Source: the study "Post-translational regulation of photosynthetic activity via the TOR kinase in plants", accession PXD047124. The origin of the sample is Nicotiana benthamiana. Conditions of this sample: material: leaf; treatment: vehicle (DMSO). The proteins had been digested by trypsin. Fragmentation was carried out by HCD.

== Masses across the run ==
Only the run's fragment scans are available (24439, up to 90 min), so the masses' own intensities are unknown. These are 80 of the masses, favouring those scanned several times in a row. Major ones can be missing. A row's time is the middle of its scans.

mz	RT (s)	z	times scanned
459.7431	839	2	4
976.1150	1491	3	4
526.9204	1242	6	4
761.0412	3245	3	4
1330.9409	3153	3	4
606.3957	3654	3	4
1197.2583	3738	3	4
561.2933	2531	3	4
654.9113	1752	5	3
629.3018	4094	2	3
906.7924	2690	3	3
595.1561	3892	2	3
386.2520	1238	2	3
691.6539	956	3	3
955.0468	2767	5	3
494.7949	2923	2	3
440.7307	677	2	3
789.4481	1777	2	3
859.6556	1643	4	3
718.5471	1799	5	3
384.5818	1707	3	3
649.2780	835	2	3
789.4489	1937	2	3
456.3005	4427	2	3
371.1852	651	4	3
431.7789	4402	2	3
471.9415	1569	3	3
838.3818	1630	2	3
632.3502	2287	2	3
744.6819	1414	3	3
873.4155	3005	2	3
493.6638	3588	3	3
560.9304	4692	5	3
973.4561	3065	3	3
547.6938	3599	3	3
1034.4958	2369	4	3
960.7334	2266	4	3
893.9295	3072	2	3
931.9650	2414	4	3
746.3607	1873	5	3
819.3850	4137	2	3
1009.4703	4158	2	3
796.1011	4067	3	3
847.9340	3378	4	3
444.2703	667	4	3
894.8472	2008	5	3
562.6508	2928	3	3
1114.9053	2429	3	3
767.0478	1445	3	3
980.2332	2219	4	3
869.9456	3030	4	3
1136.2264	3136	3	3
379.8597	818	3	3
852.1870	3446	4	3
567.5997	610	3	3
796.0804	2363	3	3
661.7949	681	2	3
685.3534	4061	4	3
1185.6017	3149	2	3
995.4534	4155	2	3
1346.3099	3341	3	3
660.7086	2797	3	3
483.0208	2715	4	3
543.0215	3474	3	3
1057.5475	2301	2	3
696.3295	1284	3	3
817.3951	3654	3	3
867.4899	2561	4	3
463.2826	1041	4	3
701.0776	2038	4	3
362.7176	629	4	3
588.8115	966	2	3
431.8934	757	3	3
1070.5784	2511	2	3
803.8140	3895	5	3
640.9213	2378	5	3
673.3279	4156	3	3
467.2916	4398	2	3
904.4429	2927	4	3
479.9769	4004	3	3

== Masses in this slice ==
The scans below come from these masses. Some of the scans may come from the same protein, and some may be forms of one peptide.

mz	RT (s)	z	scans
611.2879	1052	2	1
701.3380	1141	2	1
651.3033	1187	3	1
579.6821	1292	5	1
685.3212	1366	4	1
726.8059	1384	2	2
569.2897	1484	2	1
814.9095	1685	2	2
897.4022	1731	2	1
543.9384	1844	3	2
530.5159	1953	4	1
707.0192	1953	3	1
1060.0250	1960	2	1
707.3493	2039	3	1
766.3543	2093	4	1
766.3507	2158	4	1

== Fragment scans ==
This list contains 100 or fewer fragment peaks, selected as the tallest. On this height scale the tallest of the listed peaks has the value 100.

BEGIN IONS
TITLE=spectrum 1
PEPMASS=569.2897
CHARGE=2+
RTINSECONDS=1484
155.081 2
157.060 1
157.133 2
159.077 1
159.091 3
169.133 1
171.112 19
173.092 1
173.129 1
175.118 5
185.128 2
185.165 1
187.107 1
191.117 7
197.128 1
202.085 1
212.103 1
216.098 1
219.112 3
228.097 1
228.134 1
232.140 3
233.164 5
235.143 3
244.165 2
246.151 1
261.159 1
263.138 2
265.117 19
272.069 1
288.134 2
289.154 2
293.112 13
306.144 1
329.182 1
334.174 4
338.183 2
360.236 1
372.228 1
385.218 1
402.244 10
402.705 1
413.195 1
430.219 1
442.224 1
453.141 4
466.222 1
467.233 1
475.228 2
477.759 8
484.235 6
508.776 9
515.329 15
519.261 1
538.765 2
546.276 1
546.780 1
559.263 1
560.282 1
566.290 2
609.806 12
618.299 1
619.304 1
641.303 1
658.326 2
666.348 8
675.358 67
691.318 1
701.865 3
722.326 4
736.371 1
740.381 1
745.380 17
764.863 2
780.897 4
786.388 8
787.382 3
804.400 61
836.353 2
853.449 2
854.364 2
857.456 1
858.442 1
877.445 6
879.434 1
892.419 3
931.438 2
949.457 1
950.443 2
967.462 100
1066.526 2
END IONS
Fragment matches: 967.46 is y8 | 675.36 is y6 | 804.40 is y7 | 265.12 is int. YE-CO | 171.11 is b2 | 515.33 is y5 | 293.11 is int. YE | 402.24 is y4 | 786.39 is y7-H2O | 484.24 is y8 2+ | 453.14 is int. YEC(cam) | 334.17 is b3 | 235.14 is int. VY-CO | 338.18 is y6 2+ | 1066.53 is y9 | 950.44 is y8-NH3 | 263.14 is int. VY | 475.23 is b8 2+ | 658.33 is y6-NH3 | 931.44 is b8-H2O | 402.71 is y7 2+ | 466.22 is b8-H2O 2+ | 560.28 is p-H2O 2+ | 228.13 is y3-H2O | 430.22 is int. C(cam)LR | 949.46 is b8 | 559.26 is int. EC(cam)LR | 385.22 is y4-NH3
Shortlist: {"AVYEC(cam)LRGGL": "high, 99%"}
Protein: Ribulose bisphosphate carboxylase large chain (rbcL, Q3C1J4, Nicotiana sylvestris)

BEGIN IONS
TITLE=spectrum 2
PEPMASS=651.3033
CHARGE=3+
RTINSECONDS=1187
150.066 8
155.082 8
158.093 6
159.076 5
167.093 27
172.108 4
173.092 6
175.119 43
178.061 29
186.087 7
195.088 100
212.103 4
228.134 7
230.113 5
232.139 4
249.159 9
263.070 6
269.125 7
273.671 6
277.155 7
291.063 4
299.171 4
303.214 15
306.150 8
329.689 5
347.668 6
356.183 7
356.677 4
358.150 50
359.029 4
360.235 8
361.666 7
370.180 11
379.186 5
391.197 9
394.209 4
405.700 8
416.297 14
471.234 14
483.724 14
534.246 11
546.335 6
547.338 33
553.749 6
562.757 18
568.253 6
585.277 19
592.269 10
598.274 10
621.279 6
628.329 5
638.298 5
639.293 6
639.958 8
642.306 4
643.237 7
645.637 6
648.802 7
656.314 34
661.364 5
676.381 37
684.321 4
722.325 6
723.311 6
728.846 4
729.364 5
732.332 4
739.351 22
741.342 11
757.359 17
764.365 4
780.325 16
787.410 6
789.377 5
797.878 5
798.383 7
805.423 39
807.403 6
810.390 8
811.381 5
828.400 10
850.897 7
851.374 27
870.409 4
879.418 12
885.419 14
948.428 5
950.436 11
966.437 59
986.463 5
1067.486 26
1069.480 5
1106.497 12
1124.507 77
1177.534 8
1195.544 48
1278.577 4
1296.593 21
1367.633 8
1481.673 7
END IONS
Fragment matches: -
Shortlist: not identified

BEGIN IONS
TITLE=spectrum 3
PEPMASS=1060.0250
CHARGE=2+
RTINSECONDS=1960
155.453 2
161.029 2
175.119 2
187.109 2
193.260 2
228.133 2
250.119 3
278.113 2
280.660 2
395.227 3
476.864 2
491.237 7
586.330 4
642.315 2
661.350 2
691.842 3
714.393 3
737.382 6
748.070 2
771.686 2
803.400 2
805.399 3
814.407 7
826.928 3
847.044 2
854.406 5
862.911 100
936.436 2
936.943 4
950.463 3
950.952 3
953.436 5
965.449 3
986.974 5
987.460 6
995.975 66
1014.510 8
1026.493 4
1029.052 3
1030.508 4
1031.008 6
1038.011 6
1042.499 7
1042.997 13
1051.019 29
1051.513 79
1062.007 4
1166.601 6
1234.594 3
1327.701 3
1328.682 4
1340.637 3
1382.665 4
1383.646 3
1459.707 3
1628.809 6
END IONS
Fragment matches: 862.91 is b15 2+ | 1051.51 is p-NH3 2+ | 1051.02 is p-H2O 2+ | 491.24 is b4 | 1628.81 is y14 | 1166.60 is y10 | 737.38 is y7 | 854.41 is b15-NH3 2+ | 953.44 is b8 | 986.97 is b17 2+ | 936.94 is b16 2+ iso1 | 1382.67 is b11 | 250.12 is a2 | 805.40 is b14 2+ | 395.23 is y3 | 691.84 is b11 2+ | 936.44 is b16 2+ | 228.13 is int. GGL | 661.35 is b6 | 278.11 is b2
Shortlist: {"NYGRAVYEC(cam)LRGGLDFTK": "high, 99%"}
Protein: Ribulose bisphosphate carboxylase large chain (rbcL, Q3C1J4, Nicotiana sylvestris)

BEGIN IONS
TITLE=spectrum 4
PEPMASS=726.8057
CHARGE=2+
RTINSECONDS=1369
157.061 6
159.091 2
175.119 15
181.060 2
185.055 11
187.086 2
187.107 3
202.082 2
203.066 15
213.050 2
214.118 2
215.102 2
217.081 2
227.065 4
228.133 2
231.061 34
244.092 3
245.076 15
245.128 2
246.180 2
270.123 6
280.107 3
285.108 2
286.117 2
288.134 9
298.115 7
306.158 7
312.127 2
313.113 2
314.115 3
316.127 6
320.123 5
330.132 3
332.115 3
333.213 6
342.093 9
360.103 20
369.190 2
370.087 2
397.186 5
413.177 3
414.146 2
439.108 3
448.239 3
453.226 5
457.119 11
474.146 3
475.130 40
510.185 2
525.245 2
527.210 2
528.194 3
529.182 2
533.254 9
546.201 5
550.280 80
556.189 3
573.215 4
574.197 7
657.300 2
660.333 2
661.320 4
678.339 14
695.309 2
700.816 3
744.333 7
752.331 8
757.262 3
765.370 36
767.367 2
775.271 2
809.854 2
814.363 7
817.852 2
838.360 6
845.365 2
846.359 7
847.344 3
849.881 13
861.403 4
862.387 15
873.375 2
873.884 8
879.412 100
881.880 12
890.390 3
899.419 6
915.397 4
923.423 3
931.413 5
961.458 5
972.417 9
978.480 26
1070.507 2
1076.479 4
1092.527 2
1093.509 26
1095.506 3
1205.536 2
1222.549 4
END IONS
Fragment matches: 879.41 is y7 | 550.28 is y4 | 475.13 is b4 | 765.37 is y6 | 231.06 is b2 | 978.48 is y8 | 1093.51 is y9 | 360.10 is b3 | 245.08 is int. DE | 175.12 is y1 | 862.39 is y7-NH3 | 203.07 is a2 | 678.34 is y5 | 457.12 is b4-H2O | 533.25 is y4-NH3 | 342.09 is b3-H2O | 306.16 is y2 | 574.20 is b5 | 546.20 is a5 | 961.46 is y8-NH3 | 453.23 is y3 | 1222.55 is y10 | 1076.48 is y9-NH3 | 227.07 is int. DE-H2O | 861.40 is y7-H2O | 187.11 is int. N(deam)V-CO | 556.19 is b5-H2O | 757.26 is b7-H2O | 215.10 is int. N(deam)V | 245.13 is int. PF | 775.27 is b7 | 217.08 is int. DE-CO | 202.08 is int. NS | 213.05 is b2-H2O | 214.12 is int. VN
Shortlist: {"DDEN(deam)VNSQPFMR": "high, 99%"}
Protein: Ribulose bisphosphate carboxylase large chain (rbcL, Q3C1J4, Nicotiana sylvestris)

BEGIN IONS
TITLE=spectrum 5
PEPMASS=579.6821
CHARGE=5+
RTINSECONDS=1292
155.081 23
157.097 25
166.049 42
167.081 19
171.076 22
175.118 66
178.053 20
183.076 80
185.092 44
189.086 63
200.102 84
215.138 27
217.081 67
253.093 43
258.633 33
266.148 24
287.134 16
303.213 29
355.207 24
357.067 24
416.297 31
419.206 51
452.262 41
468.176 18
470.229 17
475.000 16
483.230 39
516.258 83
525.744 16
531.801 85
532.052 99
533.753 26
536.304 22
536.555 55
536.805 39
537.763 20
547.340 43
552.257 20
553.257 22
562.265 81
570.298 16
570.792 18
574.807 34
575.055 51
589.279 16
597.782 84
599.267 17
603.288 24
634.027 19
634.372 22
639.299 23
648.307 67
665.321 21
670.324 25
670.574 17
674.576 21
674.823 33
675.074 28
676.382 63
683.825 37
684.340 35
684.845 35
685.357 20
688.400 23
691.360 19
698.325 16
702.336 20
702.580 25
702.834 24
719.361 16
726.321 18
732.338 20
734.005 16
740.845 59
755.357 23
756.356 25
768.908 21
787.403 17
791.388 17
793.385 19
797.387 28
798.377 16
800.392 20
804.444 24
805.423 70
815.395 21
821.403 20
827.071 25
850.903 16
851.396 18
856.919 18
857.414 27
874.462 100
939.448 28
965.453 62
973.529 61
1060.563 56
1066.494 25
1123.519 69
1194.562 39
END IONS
Fragment matches: -
Shortlist: unassigned

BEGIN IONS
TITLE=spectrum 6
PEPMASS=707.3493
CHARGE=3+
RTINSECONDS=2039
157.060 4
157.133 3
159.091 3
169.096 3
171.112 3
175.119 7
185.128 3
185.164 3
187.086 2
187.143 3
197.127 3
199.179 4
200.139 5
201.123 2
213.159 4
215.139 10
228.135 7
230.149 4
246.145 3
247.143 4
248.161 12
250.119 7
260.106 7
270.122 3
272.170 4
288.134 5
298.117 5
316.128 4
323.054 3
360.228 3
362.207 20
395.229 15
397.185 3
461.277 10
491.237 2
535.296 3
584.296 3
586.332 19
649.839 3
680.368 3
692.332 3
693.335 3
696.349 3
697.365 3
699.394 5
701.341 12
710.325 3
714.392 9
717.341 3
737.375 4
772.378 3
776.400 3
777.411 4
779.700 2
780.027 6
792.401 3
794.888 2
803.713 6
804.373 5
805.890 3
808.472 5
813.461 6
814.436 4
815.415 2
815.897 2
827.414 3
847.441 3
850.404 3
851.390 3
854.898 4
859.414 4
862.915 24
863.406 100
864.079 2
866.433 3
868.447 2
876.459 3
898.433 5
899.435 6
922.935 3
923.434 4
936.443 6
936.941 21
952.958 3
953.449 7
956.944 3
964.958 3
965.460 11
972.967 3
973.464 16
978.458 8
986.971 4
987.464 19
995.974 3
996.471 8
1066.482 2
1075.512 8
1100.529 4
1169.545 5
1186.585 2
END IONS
Fragment matches: -
Shortlist: not identified

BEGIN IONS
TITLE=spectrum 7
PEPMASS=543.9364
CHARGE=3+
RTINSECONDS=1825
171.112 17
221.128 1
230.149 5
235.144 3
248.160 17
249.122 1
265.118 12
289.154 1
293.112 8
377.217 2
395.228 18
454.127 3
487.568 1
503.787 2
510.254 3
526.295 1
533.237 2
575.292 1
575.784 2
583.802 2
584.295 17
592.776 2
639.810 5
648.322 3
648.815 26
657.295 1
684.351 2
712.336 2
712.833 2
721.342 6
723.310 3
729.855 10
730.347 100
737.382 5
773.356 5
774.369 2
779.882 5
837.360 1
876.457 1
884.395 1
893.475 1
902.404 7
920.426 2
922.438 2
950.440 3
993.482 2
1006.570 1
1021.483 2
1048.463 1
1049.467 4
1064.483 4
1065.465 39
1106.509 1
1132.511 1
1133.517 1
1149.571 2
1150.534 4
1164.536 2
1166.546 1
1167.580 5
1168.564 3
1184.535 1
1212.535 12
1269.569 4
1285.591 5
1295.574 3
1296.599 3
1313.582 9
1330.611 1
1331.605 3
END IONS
Fragment matches: -
Shortlist: unknown

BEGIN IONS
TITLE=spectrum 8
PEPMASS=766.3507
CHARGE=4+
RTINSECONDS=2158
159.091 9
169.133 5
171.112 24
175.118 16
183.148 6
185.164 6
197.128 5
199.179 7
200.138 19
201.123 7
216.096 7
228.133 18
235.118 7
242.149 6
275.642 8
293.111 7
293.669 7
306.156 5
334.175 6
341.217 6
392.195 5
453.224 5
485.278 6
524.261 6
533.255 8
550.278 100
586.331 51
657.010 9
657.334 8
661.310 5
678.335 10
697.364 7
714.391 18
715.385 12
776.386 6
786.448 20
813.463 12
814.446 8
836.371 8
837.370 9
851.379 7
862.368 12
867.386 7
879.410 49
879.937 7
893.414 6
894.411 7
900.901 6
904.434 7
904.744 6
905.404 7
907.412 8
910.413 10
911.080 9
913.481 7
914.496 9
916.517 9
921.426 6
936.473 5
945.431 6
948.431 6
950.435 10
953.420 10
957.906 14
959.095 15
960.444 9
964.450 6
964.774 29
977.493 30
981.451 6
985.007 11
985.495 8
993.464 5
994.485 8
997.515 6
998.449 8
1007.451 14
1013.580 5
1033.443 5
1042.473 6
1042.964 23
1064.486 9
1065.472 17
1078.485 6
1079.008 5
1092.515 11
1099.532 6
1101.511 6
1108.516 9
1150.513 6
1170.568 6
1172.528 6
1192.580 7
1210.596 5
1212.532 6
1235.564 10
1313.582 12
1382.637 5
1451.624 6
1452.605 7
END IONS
Fragment matches: -
Shortlist: none found

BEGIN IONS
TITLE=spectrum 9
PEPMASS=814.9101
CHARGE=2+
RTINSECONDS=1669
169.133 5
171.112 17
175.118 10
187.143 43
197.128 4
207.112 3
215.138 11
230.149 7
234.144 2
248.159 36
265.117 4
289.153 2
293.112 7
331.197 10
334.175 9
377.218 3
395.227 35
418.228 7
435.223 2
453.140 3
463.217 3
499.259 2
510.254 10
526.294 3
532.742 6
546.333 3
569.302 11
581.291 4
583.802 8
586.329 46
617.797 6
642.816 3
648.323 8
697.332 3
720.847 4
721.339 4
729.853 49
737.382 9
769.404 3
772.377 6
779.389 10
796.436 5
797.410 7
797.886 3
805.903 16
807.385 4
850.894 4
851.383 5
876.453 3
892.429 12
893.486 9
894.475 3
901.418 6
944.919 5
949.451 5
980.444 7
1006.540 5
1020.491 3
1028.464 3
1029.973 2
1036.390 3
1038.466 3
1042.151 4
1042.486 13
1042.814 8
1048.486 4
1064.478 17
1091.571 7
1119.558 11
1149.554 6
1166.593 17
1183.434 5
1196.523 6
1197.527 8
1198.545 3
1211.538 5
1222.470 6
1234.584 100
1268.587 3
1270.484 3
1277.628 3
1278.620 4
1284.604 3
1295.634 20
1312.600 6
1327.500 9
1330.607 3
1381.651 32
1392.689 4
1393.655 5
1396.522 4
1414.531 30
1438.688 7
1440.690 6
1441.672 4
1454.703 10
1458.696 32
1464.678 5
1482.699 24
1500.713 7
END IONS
Against scan 3, this peptide measures about 490.23 Da lighter. The peaks in common include that scan's y3, y7 and y10. Shifted by that mass, divided by the ion's charge: that scan's b8 to 463.22 (b4 here), b11 to 892.43 (b7 here), b15 2+ to 617.80 (b11 2+ here).
Fragment matches: 1234.58 is b11 | 729.85 is y12 2+ | 248.16 is y2 | 395.23 is y3 | 1458.70 is y12 | 1381.65 is b12 | 1482.70 is b13 | 1295.63 is y11 | 1166.59 is y10 | 171.11 is b2 | 805.90 is p-H2O 2+ | 892.43 is b7 | 1119.56 is b10 | 1454.70 is a13 | 510.25 is y4 | 779.39 is y13 2+ | 737.38 is y7 | 893.49 is y8 | 334.18 is b3 | 583.80 is y10 2+ | 648.32 is y11 2+ | 230.15 is y2-H2O | 293.11 is int. YE | 617.80 is b11 2+ | 1440.69 is y12-H2O | 1464.68 is b13-H2O | 949.45 is b8 | 1278.62 is y11-NH3 | 720.85 is y12-H2O 2+ | 1441.67 is y12-NH3 | 265.12 is int. YE-CO | 721.34 is y12-NH3 2+ | 1277.63 is y11-H2O | 463.22 is b4 | 377.22 is y3-H2O | 453.14 is int. YEC(cam) | 876.45 is y8-NH3 | 435.22 is a4
Shortlist: {"AVYEC(cam)LRGGLDFTK": "high, 99%"}
Protein: Ribulose bisphosphate carboxylase large chain (rbcL, Q3C1J4, Nicotiana sylvestris)

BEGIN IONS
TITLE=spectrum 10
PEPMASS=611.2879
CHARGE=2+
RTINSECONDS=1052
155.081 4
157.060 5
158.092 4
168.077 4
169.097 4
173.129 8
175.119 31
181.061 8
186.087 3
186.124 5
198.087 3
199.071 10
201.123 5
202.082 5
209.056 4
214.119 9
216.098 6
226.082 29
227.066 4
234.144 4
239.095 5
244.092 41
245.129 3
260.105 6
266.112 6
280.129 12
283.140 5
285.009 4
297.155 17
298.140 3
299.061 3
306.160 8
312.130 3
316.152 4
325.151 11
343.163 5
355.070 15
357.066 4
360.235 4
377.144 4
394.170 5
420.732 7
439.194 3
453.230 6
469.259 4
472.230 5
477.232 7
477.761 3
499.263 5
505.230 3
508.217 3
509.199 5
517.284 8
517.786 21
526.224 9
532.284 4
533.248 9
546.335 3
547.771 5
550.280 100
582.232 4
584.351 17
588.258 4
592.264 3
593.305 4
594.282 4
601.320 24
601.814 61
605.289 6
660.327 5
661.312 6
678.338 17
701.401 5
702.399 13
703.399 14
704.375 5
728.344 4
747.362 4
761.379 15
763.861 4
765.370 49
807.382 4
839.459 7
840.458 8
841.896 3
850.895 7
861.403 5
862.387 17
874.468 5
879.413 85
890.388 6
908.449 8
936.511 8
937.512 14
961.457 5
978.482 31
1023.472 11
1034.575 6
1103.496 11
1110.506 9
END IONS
Against scan 4, this peptide measures about 231.04 Da lighter. The peaks in common include that scan's y1, y2, y3, y4, y5, y6, y7 and y8. Moved by the same mass: scan 4's b4 to 244.09 (b2 here), b5 to 343.16 (b3 here).
Fragment matches: 550.28 is y4 | 879.41 is y7 | 765.37 is y6 | 244.09 is b2 | 175.12 is y1 | 978.48 is y8 | 226.08 is b2-H2O | 862.39 is y7-NH3 | 678.34 is y5 | 325.15 is b3-H2O | 533.25 is y4-NH3 | 214.12 is int. NV | 526.22 is b5-H2O | 306.16 is y2 | 661.31 is y5-NH3 | 216.10 is a2 | 453.23 is y3 | 343.16 is b3 | 861.40 is y7-H2O | 961.46 is y8-NH3 | 202.08 is int. NS | 186.12 is int. NV-CO | 227.07 is b2-NH3 | 158.09 is y1-NH3 | 747.36 is y6-H2O | 439.19 is b4-H2O | 245.13 is int. PF
Shortlist: {"ENVNSQPFMR": "high, 99%"}
Protein: Ribulose bisphosphate carboxylase large chain (rbcL, Q3C1J4, Nicotiana sylvestris)

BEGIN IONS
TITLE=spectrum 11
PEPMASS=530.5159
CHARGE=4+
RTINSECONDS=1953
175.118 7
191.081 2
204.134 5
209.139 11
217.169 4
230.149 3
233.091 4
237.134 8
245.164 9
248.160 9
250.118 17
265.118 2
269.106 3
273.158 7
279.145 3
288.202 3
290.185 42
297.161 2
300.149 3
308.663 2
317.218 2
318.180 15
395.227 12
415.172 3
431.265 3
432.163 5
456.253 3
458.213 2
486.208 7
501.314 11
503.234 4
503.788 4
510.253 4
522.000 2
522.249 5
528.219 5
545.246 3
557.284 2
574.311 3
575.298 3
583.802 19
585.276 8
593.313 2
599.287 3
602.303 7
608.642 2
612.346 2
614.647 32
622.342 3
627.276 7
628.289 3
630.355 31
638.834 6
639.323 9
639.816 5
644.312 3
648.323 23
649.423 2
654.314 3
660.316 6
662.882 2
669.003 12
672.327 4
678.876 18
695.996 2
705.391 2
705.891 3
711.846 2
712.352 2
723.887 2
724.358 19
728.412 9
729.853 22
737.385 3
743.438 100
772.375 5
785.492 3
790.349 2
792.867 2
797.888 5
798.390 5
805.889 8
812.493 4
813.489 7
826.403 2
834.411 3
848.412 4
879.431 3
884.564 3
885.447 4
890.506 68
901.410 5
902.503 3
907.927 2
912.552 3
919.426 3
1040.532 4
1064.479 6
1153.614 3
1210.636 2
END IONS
Relative to scan 9, this peptide measures about 490.23 Da heavier. The peaks in common include scan 9's y2, y3, y4, y7, y10 2+, y11 2+ and y12 2+.
Fragment matches: 614.65 is y16 3+ | 648.32 is y11 2+ | 729.85 is y12 2+ | 583.80 is y10 2+ | 250.12 is a2 | 669.00 is y17 3+ | 395.23 is y3 | 248.16 is y2 | 639.32 is y11-H2O 2+ | 510.25 is y4 | 503.79 is y9 2+ | 230.15 is y2-H2O | 737.39 is y7 | 644.31 is b6-NH3 | 545.25 is b5-NH3
Shortlist: {"NYGRAVYEC(cam)LRGGLDFTK": "high, 99%"}
Protein: Ribulose bisphosphate carboxylase large chain (rbcL, Q3C1J4, Nicotiana sylvestris)

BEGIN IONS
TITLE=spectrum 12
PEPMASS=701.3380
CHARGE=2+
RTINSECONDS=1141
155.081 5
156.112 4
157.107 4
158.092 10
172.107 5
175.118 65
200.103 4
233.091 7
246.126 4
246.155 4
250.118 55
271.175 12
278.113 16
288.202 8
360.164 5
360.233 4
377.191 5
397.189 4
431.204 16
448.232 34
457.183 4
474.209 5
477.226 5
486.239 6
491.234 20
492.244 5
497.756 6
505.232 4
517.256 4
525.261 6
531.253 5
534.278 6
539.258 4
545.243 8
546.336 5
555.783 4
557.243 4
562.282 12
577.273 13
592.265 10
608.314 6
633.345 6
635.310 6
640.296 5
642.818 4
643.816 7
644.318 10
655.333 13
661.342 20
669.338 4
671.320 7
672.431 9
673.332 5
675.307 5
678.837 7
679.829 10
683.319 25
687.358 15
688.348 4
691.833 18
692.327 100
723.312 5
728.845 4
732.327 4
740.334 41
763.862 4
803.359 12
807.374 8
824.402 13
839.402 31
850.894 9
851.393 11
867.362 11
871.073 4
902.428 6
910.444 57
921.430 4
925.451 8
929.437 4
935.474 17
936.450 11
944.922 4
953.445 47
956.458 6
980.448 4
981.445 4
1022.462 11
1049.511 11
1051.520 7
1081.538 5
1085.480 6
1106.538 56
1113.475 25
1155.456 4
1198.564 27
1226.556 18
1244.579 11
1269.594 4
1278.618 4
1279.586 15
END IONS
Fragment matches: 692.33 is p-NH3 2+ | 175.12 is y1 | 910.44 is y7 | 1106.54 is y9-NH3 | 250.12 is a2 | 953.45 is b8 | 740.33 is y5 | 448.23 is y3 | 839.40 is y6 | 1198.56 is a10 | 1113.48 is b9 | 491.23 is b4 | 661.34 is b6 | 1226.56 is b10 | 691.83 is p-H2O 2+ | 278.11 is b2 | 431.20 is y3-NH3 | 824.40 is b7 | 577.27 is y4 | 271.18 is y2-NH3 | 1049.51 is y8-NH3 | 158.09 is y1-NH3 | 644.32 is b6-NH3 | 925.45 is a8 | 807.37 is b7-NH3 | 288.20 is y2 | 545.24 is b5-NH3 | 643.82 is y10 2+ | 1085.48 is a9 | 633.35 is a6 | 635.31 is y10-NH3 2+ | 525.26 is y8-NH3 2+ | 474.21 is b4-NH3 | 477.23 is b8 2+ | 377.19 is int. YGR | 723.31 is y5-NH3 | 157.11 is y1-H2O | 1269.59 is y10-NH3 | 557.24 is b9 2+
Shortlist: {"NYGRAVYEC(cam)LR via the M+1 peak": "fairly high, 90%"}
Protein: Ribulose bisphosphate carboxylase large chain (rbcL, Q3C1J4, Nicotiana sylvestris)

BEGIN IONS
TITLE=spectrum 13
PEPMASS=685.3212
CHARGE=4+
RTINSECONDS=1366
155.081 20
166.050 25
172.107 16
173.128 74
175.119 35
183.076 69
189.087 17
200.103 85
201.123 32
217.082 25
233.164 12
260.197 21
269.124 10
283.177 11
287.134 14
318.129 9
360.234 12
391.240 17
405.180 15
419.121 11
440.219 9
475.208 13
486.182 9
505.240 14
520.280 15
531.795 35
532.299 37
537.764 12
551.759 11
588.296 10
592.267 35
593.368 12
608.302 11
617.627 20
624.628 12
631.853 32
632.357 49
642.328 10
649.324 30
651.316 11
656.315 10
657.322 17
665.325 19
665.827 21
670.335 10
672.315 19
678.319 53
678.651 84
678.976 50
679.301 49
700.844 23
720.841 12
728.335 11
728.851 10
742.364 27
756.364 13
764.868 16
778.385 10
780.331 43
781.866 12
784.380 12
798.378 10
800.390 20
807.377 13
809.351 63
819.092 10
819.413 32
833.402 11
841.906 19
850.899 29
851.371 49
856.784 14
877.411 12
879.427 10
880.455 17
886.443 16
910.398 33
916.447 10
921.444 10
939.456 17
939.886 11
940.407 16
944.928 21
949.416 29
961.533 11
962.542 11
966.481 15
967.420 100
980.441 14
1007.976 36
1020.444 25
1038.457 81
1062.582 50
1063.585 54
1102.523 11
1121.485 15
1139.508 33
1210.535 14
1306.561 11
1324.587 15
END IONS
Fragment matches: -
Shortlist: unassigned

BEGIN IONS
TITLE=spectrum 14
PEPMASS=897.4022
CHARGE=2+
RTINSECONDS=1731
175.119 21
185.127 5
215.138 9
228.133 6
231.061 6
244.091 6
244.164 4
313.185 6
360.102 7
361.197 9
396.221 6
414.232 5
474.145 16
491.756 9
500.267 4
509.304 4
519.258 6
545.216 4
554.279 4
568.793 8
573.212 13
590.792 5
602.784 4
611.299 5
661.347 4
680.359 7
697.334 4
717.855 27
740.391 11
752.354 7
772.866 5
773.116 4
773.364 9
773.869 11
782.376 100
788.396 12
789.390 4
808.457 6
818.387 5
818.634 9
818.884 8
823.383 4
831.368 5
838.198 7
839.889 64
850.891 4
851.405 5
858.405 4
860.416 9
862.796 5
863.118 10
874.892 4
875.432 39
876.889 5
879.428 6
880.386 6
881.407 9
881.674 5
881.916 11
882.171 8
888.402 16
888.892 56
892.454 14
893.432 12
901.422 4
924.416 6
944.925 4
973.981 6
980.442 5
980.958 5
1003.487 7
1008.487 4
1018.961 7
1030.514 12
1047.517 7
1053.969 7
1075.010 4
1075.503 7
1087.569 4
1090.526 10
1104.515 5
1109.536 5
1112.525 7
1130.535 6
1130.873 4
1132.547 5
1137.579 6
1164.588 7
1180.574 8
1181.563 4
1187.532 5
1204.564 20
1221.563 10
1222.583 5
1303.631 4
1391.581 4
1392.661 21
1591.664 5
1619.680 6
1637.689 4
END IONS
Compared with scan 4, the neutral mass is about 341.19 Da heavier. The peaks in common include that scan's b2, b3 and y1.
Fragment matches: 782.38 is y12 2+ | 839.89 is y13 2+ | 888.89 is p-NH3 2+ | 875.43 is y6-NH3 | 717.86 is y11 2+ | 175.12 is y1 | 1204.56 is y9-NH3 | 474.15 is b4 | 888.40 is p-H2O 2+ | 892.45 is y6 | 573.21 is b5 | 773.87 is y12-NH3 2+ | 1090.53 is y8-NH3 | 361.20 is y2 | 773.36 is y12-H2O 2+ | 1003.49 is y7-NH3 | 360.10 is b3 | 1619.68 is b13 | 231.06 is b2 | 244.09 is int. EN | 831.37 is y13-NH3 2+ | 611.30 is y9 2+ | 554.28 is y8 2+ | 1303.63 is y10-NH3 | 500.27 is y3-NH3 | 545.22 is a5 | 602.78 is y9-NH3 2+
Shortlist: {"DDENVNSQPFMRWR": "high, 99%"}
Protein: Ribulose bisphosphate carboxylase large chain (rbcL, Q3C1J4, Nicotiana sylvestris)

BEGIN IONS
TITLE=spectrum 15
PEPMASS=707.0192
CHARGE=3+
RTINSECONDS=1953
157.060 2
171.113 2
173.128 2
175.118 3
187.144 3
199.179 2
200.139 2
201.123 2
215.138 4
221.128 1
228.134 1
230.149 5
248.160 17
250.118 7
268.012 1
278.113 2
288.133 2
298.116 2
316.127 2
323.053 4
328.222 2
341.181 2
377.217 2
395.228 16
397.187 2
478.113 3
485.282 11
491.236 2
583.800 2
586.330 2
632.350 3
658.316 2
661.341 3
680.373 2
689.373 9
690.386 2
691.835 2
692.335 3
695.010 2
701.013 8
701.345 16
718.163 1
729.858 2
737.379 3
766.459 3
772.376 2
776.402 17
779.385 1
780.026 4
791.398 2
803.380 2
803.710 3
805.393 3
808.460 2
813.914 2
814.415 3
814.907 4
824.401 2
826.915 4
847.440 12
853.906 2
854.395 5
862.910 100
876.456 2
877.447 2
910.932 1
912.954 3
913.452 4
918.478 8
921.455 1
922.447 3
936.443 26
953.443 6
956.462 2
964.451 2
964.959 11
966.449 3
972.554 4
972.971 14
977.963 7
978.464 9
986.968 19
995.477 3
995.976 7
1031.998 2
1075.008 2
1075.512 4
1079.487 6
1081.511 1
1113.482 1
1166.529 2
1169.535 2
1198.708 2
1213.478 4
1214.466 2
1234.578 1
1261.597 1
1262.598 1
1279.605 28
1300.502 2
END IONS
The same neutral mass as scan 3, at another charge and at about the same time. Recurring here: that scan's b8, b11 2+, b14 2+, b15 2+, b16 2+, b17 2+, y3 and y7.
Fragment matches: 862.91 is b15 2+ | 936.44 is b16 2+ | 986.97 is b17 2+ | 248.16 is y2 | 701.35 is p-NH3 3+ | 395.23 is y3 | 978.46 is b17-NH3 2+ | 701.01 is p-H2O 3+ | 250.12 is a2 | 977.96 is b17-H2O 2+ | 953.44 is b8 | 230.15 is y2-H2O | 854.40 is b15-NH3 2+ | 913.45 is y16-NH3 2+ iso1 | 814.91 is y14 2+ | 912.95 is y16-NH3 2+ | 692.34 is b11 2+ iso1 | 737.38 is y7 | 661.34 is b6 | 805.39 is b14 2+ | 583.80 is y10 2+ | 824.40 is b7 | 691.84 is b11 2+ | 729.86 is y12 2+ | 491.24 is b4 | 377.22 is y3-H2O | 876.46 is y8-NH3 | 278.11 is b2 | 853.91 is b15-H2O 2+ | 171.11 is int. AV | 228.13 is int. GGL | 1113.48 is b9 | 921.46 is y16 2+ | 779.39 is y13 2+
Shortlist: {"NYGRAVYEC(cam)LRGGLDFTK": "high, 99%"}
Protein: Ribulose bisphosphate carboxylase large chain (rbcL, Q3C1J4, Nicotiana sylvestris)

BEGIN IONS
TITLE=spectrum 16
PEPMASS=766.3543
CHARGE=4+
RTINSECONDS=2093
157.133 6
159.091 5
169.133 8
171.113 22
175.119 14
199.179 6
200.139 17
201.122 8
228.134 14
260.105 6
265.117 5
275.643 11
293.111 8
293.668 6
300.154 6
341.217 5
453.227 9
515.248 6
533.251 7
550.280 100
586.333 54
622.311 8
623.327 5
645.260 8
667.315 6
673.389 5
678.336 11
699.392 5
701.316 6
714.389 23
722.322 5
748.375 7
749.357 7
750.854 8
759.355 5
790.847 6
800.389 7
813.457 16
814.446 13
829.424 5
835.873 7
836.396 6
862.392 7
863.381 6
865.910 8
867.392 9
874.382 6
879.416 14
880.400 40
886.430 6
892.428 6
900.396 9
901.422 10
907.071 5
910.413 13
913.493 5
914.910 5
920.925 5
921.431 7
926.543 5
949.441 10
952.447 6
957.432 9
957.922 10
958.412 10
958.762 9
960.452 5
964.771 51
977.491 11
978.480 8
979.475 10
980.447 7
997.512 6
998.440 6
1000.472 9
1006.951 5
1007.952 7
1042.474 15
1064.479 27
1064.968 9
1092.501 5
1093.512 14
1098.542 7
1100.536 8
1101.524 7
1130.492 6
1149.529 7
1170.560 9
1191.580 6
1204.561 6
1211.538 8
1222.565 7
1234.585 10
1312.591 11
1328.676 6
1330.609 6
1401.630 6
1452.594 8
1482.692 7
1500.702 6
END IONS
Compared with scan 4, this peptide measures about 1609.79 Da heavier. The peaks in common include that scan's y1, y3, y4, y5, y7, y8, y9 and y10.
Fragment matches: 550.28 is y4 | 964.77 is y24 3+ | 171.11 is b2 | 175.12 is y1 | 879.42 is y7 | 1093.51 is y9 | 228.13 is int. GGL | 910.41 is y23 3+ | 275.64 is y4 2+ | 678.34 is y5 | 949.44 is b8 | 1234.59 is b11 | 979.48 is y8 iso1 | 453.23 is y3 | 867.39 is y22 3+ | 1452.59 is y12 | 978.48 is y8 | 862.39 is y7-NH3 | 921.43 is b16 2+ iso1 | 1149.53 is b20 2+ | 1222.57 is y10 | 1482.69 is b13 | 533.25 is y4-NH3 | 790.85 is y13 2+ | 892.43 is b7 | 1204.56 is y10-H2O | 1092.50 is b19 2+ | 920.93 is b16 2+ | 914.91 is y15 2+
Shortlist: {"AVYEC(cam)LRGGLDFTKDDEN(deam)VNSQPFMR": "low, 50%", "AVYEC(cam)LRGGLDFTKDDENVN(deam)SQPFMR": "very low, 35%", "AVYEC(cam)LRGGLDFTKDDENVNSQ(deam)PFMR": "very low, 5%"}
Protein: Ribulose bisphosphate carboxylase large chain (rbcL, Q3C1J4, Nicotiana sylvestris)

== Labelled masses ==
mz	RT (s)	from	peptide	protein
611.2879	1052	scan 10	ENVNSQPFMR	rbcL
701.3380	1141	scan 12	NYGRAVYEC(cam)LR via the M+1 peak	rbcL
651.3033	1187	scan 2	unlabelled	-
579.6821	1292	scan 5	unlabelled	-
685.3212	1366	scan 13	unlabelled	-
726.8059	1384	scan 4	DDEN(deam)VNSQPFMR	rbcL
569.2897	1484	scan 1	AVYEC(cam)LRGGL	rbcL
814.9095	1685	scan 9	AVYEC(cam)LRGGLDFTK	rbcL
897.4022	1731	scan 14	DDENVNSQPFMRWR	rbcL
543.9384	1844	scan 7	unlabelled	-
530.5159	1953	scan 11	NYGRAVYEC(cam)LRGGLDFTK	rbcL
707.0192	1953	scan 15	NYGRAVYEC(cam)LRGGLDFTK	rbcL
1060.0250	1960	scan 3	NYGRAVYEC(cam)LRGGLDFTK	rbcL
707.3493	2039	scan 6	unlabelled	-
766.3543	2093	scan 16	AVYEC(cam)LRGGLDFTKDDEN(deam)VNSQPFMR (site uncertain)	rbcL
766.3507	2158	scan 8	unlabelled	-

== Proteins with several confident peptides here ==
- Scans 1, 3, 4, 9, 10, 11, 12, 14, 15 and 16: 8 peptides of Ribulose bisphosphate carboxylase large chain (rbcL, Q3C1J4, Nicotiana sylvestris). These scans cover residues 184-215 of its 477 residues.